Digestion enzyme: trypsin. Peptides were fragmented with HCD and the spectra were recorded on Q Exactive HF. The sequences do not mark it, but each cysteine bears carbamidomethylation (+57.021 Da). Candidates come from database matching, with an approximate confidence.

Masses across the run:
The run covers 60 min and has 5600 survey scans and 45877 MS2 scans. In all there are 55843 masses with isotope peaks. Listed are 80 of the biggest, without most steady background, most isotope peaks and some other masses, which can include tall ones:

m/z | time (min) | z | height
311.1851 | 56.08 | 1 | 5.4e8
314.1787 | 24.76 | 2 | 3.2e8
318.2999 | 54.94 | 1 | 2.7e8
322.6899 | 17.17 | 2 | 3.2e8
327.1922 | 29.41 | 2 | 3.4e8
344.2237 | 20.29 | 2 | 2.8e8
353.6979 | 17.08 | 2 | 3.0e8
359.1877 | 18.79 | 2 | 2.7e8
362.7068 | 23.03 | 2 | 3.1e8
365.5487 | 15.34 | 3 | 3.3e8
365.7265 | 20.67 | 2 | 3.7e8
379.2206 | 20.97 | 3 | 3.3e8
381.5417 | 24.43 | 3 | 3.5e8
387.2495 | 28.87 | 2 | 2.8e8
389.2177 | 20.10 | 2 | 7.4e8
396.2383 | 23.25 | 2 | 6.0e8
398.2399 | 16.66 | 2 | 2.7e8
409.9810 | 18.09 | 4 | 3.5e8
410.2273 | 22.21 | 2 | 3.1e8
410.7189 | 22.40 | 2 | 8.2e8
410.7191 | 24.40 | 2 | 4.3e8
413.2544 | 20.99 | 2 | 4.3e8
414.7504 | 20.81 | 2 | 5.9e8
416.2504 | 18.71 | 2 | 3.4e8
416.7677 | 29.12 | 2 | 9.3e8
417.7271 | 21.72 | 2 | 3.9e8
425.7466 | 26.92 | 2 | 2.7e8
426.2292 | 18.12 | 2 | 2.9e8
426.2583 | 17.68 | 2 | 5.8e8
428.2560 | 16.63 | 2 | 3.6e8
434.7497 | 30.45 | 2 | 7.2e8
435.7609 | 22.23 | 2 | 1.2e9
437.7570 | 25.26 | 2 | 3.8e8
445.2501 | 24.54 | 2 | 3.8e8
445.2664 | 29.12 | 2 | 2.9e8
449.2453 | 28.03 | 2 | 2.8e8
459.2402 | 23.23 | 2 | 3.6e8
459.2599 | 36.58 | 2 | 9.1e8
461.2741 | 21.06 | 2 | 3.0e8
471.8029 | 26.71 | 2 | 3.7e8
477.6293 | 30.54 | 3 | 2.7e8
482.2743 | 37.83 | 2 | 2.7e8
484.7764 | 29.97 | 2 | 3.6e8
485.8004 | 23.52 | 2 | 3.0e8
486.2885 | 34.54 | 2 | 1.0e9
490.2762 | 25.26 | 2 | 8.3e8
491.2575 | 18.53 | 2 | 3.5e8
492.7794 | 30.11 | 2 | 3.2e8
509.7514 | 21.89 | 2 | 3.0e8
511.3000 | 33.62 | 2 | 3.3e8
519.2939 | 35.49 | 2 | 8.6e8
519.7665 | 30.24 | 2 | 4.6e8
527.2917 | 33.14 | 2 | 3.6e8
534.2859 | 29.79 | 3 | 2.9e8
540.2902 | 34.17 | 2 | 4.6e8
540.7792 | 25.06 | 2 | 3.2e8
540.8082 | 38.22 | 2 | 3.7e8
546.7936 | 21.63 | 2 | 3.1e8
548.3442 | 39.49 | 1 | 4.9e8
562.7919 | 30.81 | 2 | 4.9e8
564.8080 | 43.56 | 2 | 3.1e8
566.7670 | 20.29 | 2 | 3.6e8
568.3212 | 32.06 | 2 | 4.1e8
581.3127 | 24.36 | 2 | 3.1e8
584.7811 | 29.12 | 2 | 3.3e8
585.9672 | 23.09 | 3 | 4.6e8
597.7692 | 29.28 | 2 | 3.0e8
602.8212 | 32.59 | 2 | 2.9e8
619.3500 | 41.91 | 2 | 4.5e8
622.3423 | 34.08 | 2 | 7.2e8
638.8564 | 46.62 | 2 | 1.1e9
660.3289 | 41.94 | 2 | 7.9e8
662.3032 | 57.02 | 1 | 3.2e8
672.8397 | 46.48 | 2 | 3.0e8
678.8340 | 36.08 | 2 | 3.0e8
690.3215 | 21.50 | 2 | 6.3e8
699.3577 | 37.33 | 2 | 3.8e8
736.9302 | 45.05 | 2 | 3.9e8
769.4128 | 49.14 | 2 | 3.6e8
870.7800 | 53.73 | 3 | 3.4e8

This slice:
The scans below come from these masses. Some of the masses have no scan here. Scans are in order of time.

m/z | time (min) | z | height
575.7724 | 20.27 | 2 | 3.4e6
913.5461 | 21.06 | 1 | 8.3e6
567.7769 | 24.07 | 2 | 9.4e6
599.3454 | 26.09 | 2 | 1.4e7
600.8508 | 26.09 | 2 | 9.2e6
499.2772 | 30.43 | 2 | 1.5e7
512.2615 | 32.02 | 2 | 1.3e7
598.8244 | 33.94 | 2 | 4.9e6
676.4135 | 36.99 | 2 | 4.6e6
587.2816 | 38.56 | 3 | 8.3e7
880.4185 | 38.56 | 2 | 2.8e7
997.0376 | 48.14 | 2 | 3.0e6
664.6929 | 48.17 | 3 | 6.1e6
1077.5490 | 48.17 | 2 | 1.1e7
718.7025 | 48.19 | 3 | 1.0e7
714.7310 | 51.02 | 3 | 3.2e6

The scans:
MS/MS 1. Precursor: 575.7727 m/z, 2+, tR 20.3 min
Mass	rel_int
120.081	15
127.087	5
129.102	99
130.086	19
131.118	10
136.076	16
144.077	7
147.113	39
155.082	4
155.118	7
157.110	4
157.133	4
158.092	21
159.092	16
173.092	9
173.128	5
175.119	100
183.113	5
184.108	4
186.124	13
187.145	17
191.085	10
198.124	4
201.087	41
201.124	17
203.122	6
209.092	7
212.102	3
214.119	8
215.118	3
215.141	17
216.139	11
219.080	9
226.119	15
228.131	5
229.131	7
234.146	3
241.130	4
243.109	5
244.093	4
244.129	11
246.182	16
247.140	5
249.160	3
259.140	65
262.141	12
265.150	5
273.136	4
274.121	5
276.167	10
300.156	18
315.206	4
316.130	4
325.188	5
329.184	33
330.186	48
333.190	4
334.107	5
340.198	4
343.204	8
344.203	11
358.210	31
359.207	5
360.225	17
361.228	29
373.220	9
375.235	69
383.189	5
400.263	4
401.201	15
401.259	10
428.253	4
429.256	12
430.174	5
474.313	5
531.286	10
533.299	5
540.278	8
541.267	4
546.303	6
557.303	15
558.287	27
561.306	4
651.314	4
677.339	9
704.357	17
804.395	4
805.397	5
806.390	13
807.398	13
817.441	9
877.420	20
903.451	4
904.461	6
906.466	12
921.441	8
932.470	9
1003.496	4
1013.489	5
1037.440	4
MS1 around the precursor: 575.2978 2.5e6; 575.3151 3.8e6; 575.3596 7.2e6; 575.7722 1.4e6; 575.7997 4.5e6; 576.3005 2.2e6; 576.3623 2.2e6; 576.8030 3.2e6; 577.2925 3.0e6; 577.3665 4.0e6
Peptide call: M[Oxidation]ADISEEIAR
Confidence: probable, 95%
Peak assignments:
175.119	y1
158.092	y1-NH3
704.357	y6
191.085	a2
932.470	y8
219.080	b2
817.441	y7
229.131	y2-NH3
334.107	b3
157.110	y1-H2O
155.082	b2-CH4SO

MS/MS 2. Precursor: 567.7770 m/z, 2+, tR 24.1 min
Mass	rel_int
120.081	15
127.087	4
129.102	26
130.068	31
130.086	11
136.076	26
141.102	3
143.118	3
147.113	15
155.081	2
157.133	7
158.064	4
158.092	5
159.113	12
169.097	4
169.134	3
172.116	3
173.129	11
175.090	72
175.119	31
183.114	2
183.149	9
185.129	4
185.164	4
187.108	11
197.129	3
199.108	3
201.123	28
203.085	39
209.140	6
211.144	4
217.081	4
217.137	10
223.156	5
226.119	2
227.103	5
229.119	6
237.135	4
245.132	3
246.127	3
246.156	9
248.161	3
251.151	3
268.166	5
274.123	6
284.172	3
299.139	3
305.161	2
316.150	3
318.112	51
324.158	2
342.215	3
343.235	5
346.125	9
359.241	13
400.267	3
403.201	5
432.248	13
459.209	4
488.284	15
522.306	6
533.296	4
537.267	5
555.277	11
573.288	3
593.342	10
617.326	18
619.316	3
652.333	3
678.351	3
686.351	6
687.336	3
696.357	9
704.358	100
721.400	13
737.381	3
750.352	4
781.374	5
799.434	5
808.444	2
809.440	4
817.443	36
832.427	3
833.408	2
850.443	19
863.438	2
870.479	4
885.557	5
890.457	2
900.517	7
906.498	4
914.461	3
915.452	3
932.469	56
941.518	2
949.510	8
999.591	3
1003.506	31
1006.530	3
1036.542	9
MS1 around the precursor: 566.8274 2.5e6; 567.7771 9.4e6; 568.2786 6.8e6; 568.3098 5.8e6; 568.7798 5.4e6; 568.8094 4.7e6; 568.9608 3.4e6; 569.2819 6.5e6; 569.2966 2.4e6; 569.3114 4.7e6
Compared with scan 1, the neutral mass is about 15.99 Da lighter. Recurring here: scan 1's y1, y6, y7 and y8. Moved by the same mass: that scan's b2 to 203.085, b3 to 318.112.
Peptide call: MADISEEIAR
Confidence: secure, 99%
Peak assignments:
704.358	y6
175.090	a2
932.469	y8
318.112	b3
203.085	b2
817.443	y7
1003.506	y9
175.119	y1
201.123	int(IS)
617.326	y5
488.284	y4
359.241	y3
173.129	int(IS-CO)
246.156	y2
346.125	int(SEE)
157.133	int(IA-CO)
686.351	y6-H2O
229.119	int(DI)
799.434	y7-H2O
158.092	y1-NH3
217.081	int(SE)
185.129	int(IA)
459.209	int(ISEE)
687.336	y6-NH3
316.150	int(DIS)
342.215	y3-NH3
914.461	y8-H2O
183.114	int(IS-H2O)

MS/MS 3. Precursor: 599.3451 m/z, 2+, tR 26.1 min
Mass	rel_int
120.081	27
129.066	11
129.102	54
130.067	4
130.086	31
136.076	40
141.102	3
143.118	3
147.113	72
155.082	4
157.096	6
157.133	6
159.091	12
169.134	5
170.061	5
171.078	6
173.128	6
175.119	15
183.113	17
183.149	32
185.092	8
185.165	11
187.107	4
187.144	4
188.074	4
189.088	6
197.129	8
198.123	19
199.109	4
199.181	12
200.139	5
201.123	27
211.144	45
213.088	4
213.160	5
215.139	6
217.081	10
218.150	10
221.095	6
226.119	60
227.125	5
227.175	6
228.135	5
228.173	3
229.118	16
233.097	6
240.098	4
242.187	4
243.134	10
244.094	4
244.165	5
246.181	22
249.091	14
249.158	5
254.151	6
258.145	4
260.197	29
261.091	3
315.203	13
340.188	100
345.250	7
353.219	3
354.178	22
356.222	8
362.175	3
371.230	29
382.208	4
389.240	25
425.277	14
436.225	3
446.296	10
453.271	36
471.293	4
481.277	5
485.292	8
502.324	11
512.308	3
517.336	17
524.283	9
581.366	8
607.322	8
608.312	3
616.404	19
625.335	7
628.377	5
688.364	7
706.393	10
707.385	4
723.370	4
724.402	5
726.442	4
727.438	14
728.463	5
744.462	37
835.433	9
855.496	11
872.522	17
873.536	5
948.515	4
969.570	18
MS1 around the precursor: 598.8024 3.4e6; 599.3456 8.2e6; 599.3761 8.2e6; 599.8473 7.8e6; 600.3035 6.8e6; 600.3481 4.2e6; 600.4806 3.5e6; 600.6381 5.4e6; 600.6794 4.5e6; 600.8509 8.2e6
Peptide call: LDPQQVATVVK
Confidence: secure, 99%
Peak assignments:
147.113	y1
129.102	y1-H2O
744.462	y7
130.086	y1-NH3
371.230	int(VATV)
201.123	a2
246.181	y2
354.178	int(PQQ)
616.404	y6
969.570	y9
517.336	y5
872.522	y8
229.118	b2
727.438	y7-NH3
855.496	y8-NH3
446.296	y4
835.433	b8-H2O
524.283	int(PQQVA)
485.292	y9^2
625.335	int(PQQVAT)
345.250	y3
726.442	y7-H2O
436.225	b4-H2O

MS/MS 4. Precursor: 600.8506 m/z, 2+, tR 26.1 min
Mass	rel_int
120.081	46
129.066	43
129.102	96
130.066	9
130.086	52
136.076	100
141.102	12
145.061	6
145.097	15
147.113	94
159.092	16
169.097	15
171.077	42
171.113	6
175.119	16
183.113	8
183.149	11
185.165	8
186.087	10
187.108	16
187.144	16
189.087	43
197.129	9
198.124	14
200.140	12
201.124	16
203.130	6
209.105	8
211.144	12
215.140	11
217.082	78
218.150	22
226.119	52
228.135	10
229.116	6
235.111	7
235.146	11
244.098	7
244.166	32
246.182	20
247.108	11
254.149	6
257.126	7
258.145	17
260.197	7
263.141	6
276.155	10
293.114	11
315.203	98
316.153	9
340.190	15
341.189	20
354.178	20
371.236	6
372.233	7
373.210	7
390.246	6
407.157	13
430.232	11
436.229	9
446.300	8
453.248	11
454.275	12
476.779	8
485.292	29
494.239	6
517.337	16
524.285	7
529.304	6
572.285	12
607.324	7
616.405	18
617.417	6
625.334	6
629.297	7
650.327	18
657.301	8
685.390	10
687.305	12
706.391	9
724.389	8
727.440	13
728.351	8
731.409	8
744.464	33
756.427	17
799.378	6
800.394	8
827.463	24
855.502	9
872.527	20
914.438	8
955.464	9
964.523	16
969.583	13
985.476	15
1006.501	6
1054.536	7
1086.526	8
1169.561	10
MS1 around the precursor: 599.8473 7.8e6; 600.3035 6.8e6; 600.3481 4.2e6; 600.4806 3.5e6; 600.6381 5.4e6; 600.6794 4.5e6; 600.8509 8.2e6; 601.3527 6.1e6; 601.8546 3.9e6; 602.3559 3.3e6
Peptide call: LDPQQVATVVK via the M+3 peak
Confidence: secure, 99%
Peak assignments:
129.102	y1-H2O
147.113	y1
130.086	y1-NH3
744.464	y7
485.292	y9^2
872.527	y8
246.182	y2
616.405	y6
201.124	a2
517.337	y5
969.583	y9
727.440	y7-NH3
855.502	y8-NH3
476.779	y9-NH3^2
446.300	y4
229.116	b2

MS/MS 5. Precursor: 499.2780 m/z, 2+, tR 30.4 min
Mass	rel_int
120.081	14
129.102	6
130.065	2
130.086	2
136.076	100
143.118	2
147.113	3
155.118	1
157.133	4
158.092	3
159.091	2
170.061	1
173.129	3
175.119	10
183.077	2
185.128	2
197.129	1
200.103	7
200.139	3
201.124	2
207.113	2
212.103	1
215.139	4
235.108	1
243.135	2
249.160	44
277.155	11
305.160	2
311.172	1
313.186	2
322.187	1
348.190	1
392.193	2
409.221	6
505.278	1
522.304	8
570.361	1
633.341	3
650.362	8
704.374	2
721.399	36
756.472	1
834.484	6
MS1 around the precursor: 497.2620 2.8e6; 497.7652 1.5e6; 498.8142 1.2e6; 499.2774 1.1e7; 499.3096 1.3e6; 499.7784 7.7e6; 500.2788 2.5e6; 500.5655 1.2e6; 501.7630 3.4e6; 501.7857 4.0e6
Peptide call: YLAQLSFR
Confidence: secure, 99%
Peak assignments:
136.076	Y immonium
249.160	a2
721.399	y6
120.081	F immonium
277.155	b2
175.119	y1
650.362	y5
522.304	y4
200.103	int(AQ)
409.221	y3
834.484	y7
157.133	int(LA-CO)
633.341	y5-NH3
158.092	y1-NH3
173.129	int(LS-CO)
207.113	int(SF-CO)
313.186	int(LAQ)
392.193	y3-NH3
185.128	int(LA)
201.124	int(LS)
704.374	y6-NH3
305.160	y2-NH3
505.278	y4-NH3
322.187	y2
235.108	int(SF)
348.190	b3

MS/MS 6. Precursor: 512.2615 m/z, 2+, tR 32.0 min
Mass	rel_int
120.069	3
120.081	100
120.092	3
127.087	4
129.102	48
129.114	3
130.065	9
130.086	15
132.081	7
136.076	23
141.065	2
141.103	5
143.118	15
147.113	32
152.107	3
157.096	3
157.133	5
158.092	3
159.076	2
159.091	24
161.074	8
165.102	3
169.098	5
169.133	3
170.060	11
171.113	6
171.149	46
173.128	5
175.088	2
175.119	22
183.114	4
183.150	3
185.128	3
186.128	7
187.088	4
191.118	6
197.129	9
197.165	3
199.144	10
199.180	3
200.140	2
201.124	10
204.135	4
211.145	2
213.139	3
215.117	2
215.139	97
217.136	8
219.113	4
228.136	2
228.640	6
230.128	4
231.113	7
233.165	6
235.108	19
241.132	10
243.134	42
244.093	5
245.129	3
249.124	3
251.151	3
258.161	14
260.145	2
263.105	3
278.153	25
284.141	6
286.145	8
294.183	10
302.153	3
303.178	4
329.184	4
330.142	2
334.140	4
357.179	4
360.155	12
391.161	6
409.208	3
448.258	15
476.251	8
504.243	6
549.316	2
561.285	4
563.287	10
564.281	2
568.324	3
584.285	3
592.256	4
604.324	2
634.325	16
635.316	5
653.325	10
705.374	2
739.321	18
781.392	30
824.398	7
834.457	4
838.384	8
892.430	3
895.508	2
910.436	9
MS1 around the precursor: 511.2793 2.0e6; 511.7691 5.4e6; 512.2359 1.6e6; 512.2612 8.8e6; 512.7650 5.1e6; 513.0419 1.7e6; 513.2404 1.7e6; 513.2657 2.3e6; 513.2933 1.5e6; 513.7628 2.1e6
Peptide call: LEFADGLMK
Confidence: secure, 99%
Peak assignments:
120.081	F immonium
215.139	a2
129.102	y1-H2O
243.134	b2
147.113	y1
781.392	y7
278.153	y2
634.325	y6
130.086	y1-NH3
448.258	y4
563.287	y5
910.436	y8
391.161	int(FADG)
244.093	int(ADG)
334.140	int(FAD)
357.179	int(ADGL)
302.153	int(GLM)
892.430	y8-H2O
260.145	y2-H2O

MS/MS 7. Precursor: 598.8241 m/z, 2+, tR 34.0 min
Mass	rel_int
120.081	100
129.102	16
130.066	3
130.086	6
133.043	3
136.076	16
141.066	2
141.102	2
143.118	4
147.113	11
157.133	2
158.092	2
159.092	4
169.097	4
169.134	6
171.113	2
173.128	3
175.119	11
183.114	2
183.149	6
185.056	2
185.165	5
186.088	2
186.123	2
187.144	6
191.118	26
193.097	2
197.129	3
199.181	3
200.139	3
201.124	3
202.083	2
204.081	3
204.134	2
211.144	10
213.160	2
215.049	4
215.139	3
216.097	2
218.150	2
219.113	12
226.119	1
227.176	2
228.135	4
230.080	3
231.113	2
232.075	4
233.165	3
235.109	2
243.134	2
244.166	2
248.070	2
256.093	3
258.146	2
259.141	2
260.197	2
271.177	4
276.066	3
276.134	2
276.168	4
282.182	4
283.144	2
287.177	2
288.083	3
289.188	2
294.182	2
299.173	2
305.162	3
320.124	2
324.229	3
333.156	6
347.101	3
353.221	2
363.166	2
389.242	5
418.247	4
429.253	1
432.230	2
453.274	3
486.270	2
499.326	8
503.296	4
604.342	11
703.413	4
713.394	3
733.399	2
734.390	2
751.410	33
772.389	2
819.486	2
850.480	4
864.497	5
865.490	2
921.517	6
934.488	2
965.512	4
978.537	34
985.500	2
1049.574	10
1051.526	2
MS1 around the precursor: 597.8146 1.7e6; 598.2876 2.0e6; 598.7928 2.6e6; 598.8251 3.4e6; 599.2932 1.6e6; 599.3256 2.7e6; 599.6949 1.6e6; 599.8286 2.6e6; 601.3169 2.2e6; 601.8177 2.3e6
Peptide call: FAGGIFTNITR
Confidence: favoured, 75%
Other contenders: FAGGIFTNLTR, outside chance, 20%
I/L variants: identical fragment masses.
Peak assignments for the leading candidate:
120.081	F immonium
978.537	y9
751.410	y6
191.118	a2
219.113	b2
604.342	y5
175.119	y1
1049.574	y10
187.144	int(IT-CO)
921.517	y8
333.156	b4
864.497	y7
143.118	int(GI-CO)
503.296	y4
228.135	int(NI)
276.168	y2
200.139	int(NI-CO)
305.162	a4
215.139	int(IT)
197.129	int(IT-H2O)
186.088	int(AGG)
158.092	y1-NH3
299.173	int(AGGI)
486.270	y4-NH3
171.113	int(GI)
734.390	y6-NH3
733.399	y6-H2O
363.166	int(FTN)
276.134	b3
259.141	y2-NH3
216.097	int(TN)

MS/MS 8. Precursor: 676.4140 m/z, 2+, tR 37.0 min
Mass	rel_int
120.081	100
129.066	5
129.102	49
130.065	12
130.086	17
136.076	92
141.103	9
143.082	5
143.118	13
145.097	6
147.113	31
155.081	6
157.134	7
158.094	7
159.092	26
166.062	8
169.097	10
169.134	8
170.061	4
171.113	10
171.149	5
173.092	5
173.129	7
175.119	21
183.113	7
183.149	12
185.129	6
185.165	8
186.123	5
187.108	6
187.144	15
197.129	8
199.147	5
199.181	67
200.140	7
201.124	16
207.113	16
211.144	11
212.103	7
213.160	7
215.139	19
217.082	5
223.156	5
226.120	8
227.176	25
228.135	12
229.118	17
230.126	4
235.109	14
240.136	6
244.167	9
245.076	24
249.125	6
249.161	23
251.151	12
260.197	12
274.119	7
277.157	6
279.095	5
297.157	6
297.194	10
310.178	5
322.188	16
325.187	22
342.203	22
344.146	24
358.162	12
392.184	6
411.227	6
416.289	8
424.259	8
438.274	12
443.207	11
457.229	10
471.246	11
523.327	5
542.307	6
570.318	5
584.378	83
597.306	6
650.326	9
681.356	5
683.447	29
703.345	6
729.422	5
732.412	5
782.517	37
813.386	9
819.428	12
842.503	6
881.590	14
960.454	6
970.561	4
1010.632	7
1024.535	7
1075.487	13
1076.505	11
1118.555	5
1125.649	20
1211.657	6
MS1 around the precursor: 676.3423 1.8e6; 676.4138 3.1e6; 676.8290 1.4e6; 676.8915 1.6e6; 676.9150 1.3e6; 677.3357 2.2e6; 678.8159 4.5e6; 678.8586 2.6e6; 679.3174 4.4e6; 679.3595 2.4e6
Peptide call: LLDEVVVPAGVLK
Confidence: secure, 99%
Peak assignments:
584.378	y6
199.181	a2
129.102	y1-H2O
782.517	y8
147.113	y1
683.447	y7
227.176	b2
344.146	int(DEV)
342.203	b3
325.187	int(VPAG)
1125.649	y11
130.086	y1-NH3
881.590	y9
260.197	y2
438.274	int(PAGVL)
358.162	int(LDE)
228.135	int(AGV)
471.246	b4
457.229	int(LDEV)
226.120	int(PAG)
416.289	y4
1010.632	y10
570.318	b5

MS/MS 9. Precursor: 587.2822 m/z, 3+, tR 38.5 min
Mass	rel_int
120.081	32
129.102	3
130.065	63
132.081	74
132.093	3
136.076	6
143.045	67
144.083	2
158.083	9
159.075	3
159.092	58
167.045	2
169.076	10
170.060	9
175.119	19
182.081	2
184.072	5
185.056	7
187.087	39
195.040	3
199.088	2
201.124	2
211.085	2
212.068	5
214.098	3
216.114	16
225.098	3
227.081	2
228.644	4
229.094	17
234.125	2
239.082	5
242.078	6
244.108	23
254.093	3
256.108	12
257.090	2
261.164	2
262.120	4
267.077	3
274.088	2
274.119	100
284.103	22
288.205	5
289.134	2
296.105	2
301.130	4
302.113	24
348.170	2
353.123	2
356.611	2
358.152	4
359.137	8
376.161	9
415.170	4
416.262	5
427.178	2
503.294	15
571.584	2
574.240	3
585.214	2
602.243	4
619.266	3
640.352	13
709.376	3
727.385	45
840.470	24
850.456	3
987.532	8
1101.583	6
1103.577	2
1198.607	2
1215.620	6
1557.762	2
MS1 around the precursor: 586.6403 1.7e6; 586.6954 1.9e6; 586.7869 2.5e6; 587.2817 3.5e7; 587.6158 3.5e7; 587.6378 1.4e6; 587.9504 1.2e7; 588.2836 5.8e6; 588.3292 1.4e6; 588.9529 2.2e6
Peptide call: DWGWNNFISHSQLR
Confidence: secure, 99%
Peak assignments:
274.119	a2
159.092	W immonium
727.385	y6
120.081	F immonium
840.470	y7
302.113	b2
244.108	int(WG)
284.103	b2-H2O
175.119	y1
229.094	int(NN)
216.114	int(WG-CO)
503.294	y4
640.352	y5
376.161	int(NNF)
987.532	y8
359.137	b3
1101.583	y9
1215.620	y10
288.205	y2
416.262	y3
358.152	int(GWN)
262.120	int(NF)
415.170	int(WNN)
301.130	int(WN)
709.376	y6-H2O
225.098	int(SH)
234.125	int(NF-CO)
1198.607	y10-NH3
201.124	int(IS)

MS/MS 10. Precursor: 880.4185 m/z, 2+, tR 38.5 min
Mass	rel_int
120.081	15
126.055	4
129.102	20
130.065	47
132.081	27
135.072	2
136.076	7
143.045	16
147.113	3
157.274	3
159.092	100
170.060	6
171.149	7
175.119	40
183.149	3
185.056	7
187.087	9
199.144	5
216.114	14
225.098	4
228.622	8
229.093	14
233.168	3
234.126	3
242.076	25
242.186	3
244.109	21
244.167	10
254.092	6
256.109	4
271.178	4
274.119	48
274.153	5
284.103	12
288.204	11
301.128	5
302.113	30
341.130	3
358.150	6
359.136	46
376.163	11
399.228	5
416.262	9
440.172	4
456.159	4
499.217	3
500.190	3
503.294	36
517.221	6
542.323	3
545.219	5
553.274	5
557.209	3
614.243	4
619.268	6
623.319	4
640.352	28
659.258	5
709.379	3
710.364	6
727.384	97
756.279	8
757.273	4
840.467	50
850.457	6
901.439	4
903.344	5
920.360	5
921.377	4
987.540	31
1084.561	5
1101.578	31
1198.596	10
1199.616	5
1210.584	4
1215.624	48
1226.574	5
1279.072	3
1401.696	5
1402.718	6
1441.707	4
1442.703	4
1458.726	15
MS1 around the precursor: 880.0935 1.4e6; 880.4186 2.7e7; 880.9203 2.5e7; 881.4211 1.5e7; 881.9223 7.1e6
Same neutral mass as scan 9, in a different charge state and at about the same time. Shared peaks include scan 9's y3, y4, y5, y6, y7, y8, y9 and y10.
Peptide call: DWGWNNFISHSQLR
Confidence: secure, 99%
Peak assignments:
159.092	W immonium
727.384	y6
840.467	y7
1215.624	y10
274.119	a2
359.136	b3
175.119	y1
503.294	y4
1101.578	y9
987.540	y8
302.113	b2
640.352	y5
244.109	int(WG)
120.081	F immonium
1458.726	y12
216.114	int(WG-CO)
229.093	int(NN)
284.103	b2-H2O
376.163	int(NNF)
288.204	y2
1198.596	y10-NH3
416.262	y3
756.279	b6-NH3
517.221	a4
710.364	y6-NH3
358.150	int(GWN)
301.128	int(WN)
545.219	b4
1084.561	y9-NH3
920.360	b7
903.344	b7-NH3
1401.696	y11
659.258	b5
623.319	y5-NH3
1442.703	y12-NH3 isotope
1441.707	y12-NH3
225.098	int(SH)
271.178	y2-NH3
709.379	y6-H2O

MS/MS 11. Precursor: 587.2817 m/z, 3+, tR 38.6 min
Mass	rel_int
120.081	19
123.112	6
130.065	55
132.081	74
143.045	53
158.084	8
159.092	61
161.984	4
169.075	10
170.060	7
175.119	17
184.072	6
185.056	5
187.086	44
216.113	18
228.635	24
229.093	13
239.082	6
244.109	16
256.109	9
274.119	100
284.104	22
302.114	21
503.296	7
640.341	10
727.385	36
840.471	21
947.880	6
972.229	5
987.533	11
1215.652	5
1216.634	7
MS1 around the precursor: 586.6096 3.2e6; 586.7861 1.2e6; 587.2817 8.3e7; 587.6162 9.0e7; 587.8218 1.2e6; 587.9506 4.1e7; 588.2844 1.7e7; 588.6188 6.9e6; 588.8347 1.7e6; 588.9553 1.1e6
Same neutral mass as scan 10, at another charge and at about the same time. Recurring here: scan 10's b2, y1, y4, y6, y7 and y8.
Peptide call: DWGWNNFISHSQLR
Confidence: secure, 99%
Peak assignments:
274.119	a2
159.092	W immonium
727.385	y6
284.104	b2-H2O
302.114	b2
840.471	y7
120.081	F immonium
216.113	int(WG-CO)
175.119	y1
244.109	int(WG)
229.093	int(NN)
987.533	y8
503.296	y4

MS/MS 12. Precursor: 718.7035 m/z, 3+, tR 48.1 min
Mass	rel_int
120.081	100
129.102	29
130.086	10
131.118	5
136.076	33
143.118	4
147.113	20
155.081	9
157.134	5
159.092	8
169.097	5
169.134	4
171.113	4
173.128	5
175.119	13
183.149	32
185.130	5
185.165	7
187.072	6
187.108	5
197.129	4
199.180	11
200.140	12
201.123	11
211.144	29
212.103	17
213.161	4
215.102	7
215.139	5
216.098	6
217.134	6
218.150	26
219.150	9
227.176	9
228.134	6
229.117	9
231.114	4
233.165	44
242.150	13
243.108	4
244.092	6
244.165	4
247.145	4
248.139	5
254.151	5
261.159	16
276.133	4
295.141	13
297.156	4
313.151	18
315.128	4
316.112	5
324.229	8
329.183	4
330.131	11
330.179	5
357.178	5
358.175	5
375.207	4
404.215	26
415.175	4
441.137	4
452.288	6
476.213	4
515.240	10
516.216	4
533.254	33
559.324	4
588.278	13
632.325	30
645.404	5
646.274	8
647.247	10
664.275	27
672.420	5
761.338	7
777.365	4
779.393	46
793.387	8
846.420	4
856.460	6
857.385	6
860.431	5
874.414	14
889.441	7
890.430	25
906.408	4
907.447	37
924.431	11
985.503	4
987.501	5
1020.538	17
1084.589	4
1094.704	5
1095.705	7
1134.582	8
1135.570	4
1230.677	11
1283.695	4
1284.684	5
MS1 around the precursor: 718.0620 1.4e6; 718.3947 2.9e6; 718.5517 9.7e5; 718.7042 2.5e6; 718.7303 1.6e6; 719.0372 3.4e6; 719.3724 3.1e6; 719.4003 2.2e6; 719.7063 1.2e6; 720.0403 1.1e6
Peptide call: LFPNTYGMPLIQFVEGEAK
Confidence: secure, 99%
Peak assignments:
120.081	F immonium
779.393	y7
233.165	a2
907.447	y8
136.076	Y immonium
533.254	y5
183.149	int(PL-CO)
632.325	y6
129.102	y1-H2O
211.144	int(PL)
664.275	int(PNTYGM)
218.150	y2
404.215	y4
890.430	y8-NH3
147.113	y1
313.151	int(PNT)
212.103	int(PN)
1020.538	y9
261.159	b2
242.150	int(IQ)
295.141	int(PNT-H2O)
200.140	y2-H2O
201.123	y2-NH3
1230.677	y11
924.431	b8
199.180	int(LI-CO)
515.240	y5-H2O
130.086	y1-NH3
219.150	int(FV-CO)
229.117	int(VE)
227.176	int(LI)
324.229	int(PLI)
1134.582	b10
793.387	b7
889.441	y8-H2O
452.288	int(PLIQ)
187.072	int(EG)
216.098	int(NT)
316.112	int(EGE)
248.139	int(QF-CO)
276.133	int(QF)
476.213	int(PNTY)
329.183	y3-H2O
247.145	int(FV)
906.408	b8-H2O

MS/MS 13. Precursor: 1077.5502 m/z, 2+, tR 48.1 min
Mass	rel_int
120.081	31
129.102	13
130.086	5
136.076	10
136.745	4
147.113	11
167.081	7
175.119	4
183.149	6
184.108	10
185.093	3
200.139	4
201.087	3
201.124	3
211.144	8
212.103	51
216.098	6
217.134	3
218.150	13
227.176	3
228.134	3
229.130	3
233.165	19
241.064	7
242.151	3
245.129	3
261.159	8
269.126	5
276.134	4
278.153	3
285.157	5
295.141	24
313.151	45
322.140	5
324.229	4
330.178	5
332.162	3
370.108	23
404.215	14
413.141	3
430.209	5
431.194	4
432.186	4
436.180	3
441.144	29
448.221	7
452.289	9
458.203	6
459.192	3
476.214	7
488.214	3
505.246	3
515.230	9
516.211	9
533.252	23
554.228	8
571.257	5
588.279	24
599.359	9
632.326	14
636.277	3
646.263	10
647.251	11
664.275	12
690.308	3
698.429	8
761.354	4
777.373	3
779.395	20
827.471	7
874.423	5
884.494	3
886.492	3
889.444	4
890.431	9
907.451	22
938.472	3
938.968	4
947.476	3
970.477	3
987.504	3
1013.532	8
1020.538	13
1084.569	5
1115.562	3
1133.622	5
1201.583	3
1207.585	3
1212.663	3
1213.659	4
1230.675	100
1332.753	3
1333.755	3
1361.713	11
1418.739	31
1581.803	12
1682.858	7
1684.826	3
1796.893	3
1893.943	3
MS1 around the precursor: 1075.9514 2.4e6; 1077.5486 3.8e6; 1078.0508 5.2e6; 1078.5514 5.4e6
Same neutral mass as scan 12, in a different charge state and at about the same time. Shared peaks include scan 12's y2, y4, y5, y6, y7, y8, y9 and y11.
Peptide call: LFPNTYGMPLIQFVEGEAK
Confidence: secure, 99%
Peak assignments:
1230.675	y11
212.103	int(PN)
313.151	int(PNT)
120.081	F immonium
1418.739	y13
295.141	int(PNT-H2O)
533.252	y5
907.451	y8
779.395	y7
233.165	a2
404.215	y4
632.326	y6
1020.538	y9
218.150	y2
129.102	y1-H2O
1581.803	y14
664.275	int(PNTYGM)
1361.713	y12
147.113	y1
136.076	Y immonium
184.108	int(PN-CO)
890.431	y8-NH3
599.359	int(PLIQF)
452.289	int(PLIQ)
261.159	b2
698.429	int(PLIQFV)
211.144	int(PL)
1682.858	y15
476.214	int(PNTY)
183.149	int(PL-CO)
216.098	int(NT)
130.086	y1-NH3
1133.622	y10
322.140	int(TYG)
938.968	y17-NH3^2
324.229	int(PLI)
1213.659	y11-NH3
200.139	y2-H2O
889.444	y8-H2O
276.134	int(QF)
947.476	y17^2
201.124	y2-NH3
938.472	y17-H2O^2
242.151	int(IQ)
227.176	int(LI)
1212.663	y11-H2O
201.087	int(EA)
245.129	int(FP)
436.180	int(NTYG)
1893.943	y17
1796.893	y16
217.134	int(FP-CO)

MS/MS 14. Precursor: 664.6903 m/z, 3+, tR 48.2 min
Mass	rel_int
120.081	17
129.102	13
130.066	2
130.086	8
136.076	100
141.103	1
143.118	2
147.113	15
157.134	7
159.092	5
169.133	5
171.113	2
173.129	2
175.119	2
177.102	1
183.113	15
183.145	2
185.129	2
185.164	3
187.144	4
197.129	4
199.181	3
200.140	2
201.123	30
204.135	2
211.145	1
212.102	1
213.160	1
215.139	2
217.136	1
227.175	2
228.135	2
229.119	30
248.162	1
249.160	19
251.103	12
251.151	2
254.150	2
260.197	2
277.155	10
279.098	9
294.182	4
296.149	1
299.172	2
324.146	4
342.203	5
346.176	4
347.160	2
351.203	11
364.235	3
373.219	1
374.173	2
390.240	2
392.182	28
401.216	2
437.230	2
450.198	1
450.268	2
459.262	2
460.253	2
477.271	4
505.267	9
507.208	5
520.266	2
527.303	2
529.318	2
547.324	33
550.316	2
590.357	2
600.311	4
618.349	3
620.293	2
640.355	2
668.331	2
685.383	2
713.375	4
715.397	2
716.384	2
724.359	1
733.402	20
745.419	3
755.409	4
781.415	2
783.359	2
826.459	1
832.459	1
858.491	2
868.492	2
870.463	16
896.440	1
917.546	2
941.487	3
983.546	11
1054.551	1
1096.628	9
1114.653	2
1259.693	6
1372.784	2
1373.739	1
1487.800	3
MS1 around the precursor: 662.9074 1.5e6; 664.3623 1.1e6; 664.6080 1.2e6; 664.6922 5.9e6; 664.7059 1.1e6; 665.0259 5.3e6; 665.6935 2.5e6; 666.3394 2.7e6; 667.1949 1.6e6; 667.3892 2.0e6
Peptide call: LDYLDLYLIHWPVGFK
Confidence: secure, 99%
Peak assignments:
136.076	Y immonium
547.324	y5
229.119	b2
201.123	a2
392.182	b3
733.402	y6
120.081	F immonium
870.463	y7
147.113	y1
129.102	y1-H2O
251.103	int(DY-CO)
983.546	y8
351.203	y3
277.155	y2-NH3
505.267	b4
279.098	int(DY)
1096.628	y9
130.086	y1-NH3
1259.693	y10
169.133	int(PV-CO)
507.208	int(DYLD)
342.203	int(LDL)
159.092	W immonium
324.146	int(HW)
294.182	y2
197.129	int(PV)
477.271	a4
199.181	int(LI-CO)
1487.800	y12
364.235	int(LIH)
620.293	b5
390.240	int(LYL)
437.230	int(IHW)
254.150	int(PVG)
401.216	int(PVGF)
450.268	y4
374.173	b3-H2O
251.151	int(IH)
520.266	int(HWPV)
227.175	int(LI)
550.316	int(LIHW)
716.384	y6-NH3
1372.784	y11
296.149	int(HW-CO)
896.440	b7

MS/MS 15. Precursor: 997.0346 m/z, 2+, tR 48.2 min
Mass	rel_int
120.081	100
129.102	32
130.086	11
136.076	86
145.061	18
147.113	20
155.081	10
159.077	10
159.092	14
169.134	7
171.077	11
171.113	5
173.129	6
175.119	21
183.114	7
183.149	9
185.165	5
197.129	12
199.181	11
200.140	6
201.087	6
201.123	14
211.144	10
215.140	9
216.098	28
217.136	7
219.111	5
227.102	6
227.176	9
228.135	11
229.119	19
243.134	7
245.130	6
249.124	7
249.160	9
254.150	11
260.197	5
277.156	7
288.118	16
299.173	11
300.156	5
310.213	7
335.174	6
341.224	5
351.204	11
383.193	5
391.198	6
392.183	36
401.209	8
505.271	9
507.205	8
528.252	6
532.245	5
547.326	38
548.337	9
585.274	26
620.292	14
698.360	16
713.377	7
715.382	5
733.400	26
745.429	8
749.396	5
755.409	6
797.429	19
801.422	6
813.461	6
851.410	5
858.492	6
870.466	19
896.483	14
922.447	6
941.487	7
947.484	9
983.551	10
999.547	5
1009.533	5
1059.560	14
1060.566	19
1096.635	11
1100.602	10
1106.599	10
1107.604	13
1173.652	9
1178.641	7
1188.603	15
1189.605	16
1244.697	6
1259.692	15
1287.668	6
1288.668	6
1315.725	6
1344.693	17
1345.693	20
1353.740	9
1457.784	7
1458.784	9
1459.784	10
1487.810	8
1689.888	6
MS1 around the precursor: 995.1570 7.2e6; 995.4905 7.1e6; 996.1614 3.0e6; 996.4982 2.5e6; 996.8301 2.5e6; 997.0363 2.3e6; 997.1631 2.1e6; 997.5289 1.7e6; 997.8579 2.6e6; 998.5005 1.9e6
Peptide call: LDYLDLYLIHWPVGFK via the M+1 peak
Confidence: secure, 99%
Peak assignments:
120.081	F immonium
136.076	Y immonium
547.326	y5
392.183	b3
129.102	y1-H2O
733.400	y6
147.113	y1
229.119	b2
870.466	y7
201.123	a2
620.292	b5
159.092	W immonium
351.204	y3
254.150	int(PVG)
1096.635	y9
130.086	y1-NH3
983.551	y8
505.271	b4
1487.810	y12
277.156	y2-NH3
1009.533	b8

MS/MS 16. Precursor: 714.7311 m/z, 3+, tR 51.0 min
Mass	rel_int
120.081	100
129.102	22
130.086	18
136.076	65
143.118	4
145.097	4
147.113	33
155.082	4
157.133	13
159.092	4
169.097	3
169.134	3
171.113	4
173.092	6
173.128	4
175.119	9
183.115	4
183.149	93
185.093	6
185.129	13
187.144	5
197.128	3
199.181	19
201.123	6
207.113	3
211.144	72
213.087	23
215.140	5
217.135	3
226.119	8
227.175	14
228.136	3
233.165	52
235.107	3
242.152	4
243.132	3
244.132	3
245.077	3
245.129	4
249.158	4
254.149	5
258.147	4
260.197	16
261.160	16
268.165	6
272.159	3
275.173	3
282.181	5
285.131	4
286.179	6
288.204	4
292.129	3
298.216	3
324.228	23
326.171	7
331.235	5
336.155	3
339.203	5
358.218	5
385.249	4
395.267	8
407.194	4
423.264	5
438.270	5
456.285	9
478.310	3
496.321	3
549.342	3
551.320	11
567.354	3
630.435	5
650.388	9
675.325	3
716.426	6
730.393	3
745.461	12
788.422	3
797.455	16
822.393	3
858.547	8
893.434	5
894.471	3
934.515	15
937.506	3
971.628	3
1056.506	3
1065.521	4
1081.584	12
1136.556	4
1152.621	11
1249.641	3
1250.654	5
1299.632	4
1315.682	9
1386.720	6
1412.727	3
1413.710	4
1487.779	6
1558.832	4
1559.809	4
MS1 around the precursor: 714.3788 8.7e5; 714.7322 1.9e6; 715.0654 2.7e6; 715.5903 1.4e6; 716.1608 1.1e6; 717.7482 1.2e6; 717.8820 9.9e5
Peptide call: LFPLLATAYAFHFVGAYIK
Confidence: secure, 99%
Peak assignments:
120.081	F immonium
183.149	int(PL-CO)
211.144	int(PL)
136.076	Y immonium
233.165	a2
147.113	y1
324.228	int(PLL)
129.102	y1-H2O
199.181	int(LL-CO)
130.086	y1-NH3
260.197	y2
797.455	y7
261.160	b2
934.515	y8
227.175	int(LL)
157.133	int(LA-CO)
185.129	int(LA)
1081.584	y9
551.320	y5
1152.621	y10
1315.682	y11
650.388	y6
395.267	int(PLLA)
1386.720	y12
286.179	int(LAT)
173.092	int(AT)
1487.779	y13
268.165	int(LAT-H2O)
423.264	y3
407.194	int(ATAY)
145.097	int(AT-CO)
155.082	int(AT-H2O)
245.129	int(FP)
292.129	int(GAY)
217.135	int(FP-CO)
228.136	int(VGA)
207.113	int(AY-CO)
235.107	int(AY)
567.354	int(PLLATA)
336.155	int(TAY)

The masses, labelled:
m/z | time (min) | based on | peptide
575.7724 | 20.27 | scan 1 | M[Oxidation]ADISEEIAR
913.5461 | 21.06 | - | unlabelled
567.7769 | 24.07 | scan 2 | MADISEEIAR
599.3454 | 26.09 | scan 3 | LDPQQVATVVK
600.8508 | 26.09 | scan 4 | LDPQQVATVVK via the M+3 peak
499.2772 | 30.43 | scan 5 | YLAQLSFR
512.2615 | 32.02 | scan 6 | LEFADGLMK
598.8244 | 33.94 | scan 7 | FAGGIFTNITR (I or L uncertain)
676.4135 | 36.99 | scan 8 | LLDEVVVPAGVLK
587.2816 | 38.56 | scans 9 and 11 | DWGWNNFISHSQLR
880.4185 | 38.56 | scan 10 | DWGWNNFISHSQLR
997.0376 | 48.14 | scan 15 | LDYLDLYLIHWPVGFK via the M+1 peak
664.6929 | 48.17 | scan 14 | LDYLDLYLIHWPVGFK
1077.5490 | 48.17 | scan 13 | LFPNTYGMPLIQFVEGEAK
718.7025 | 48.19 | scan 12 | LFPNTYGMPLIQFVEGEAK
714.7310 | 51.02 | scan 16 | LFPLLATAYAFHFVGAYIK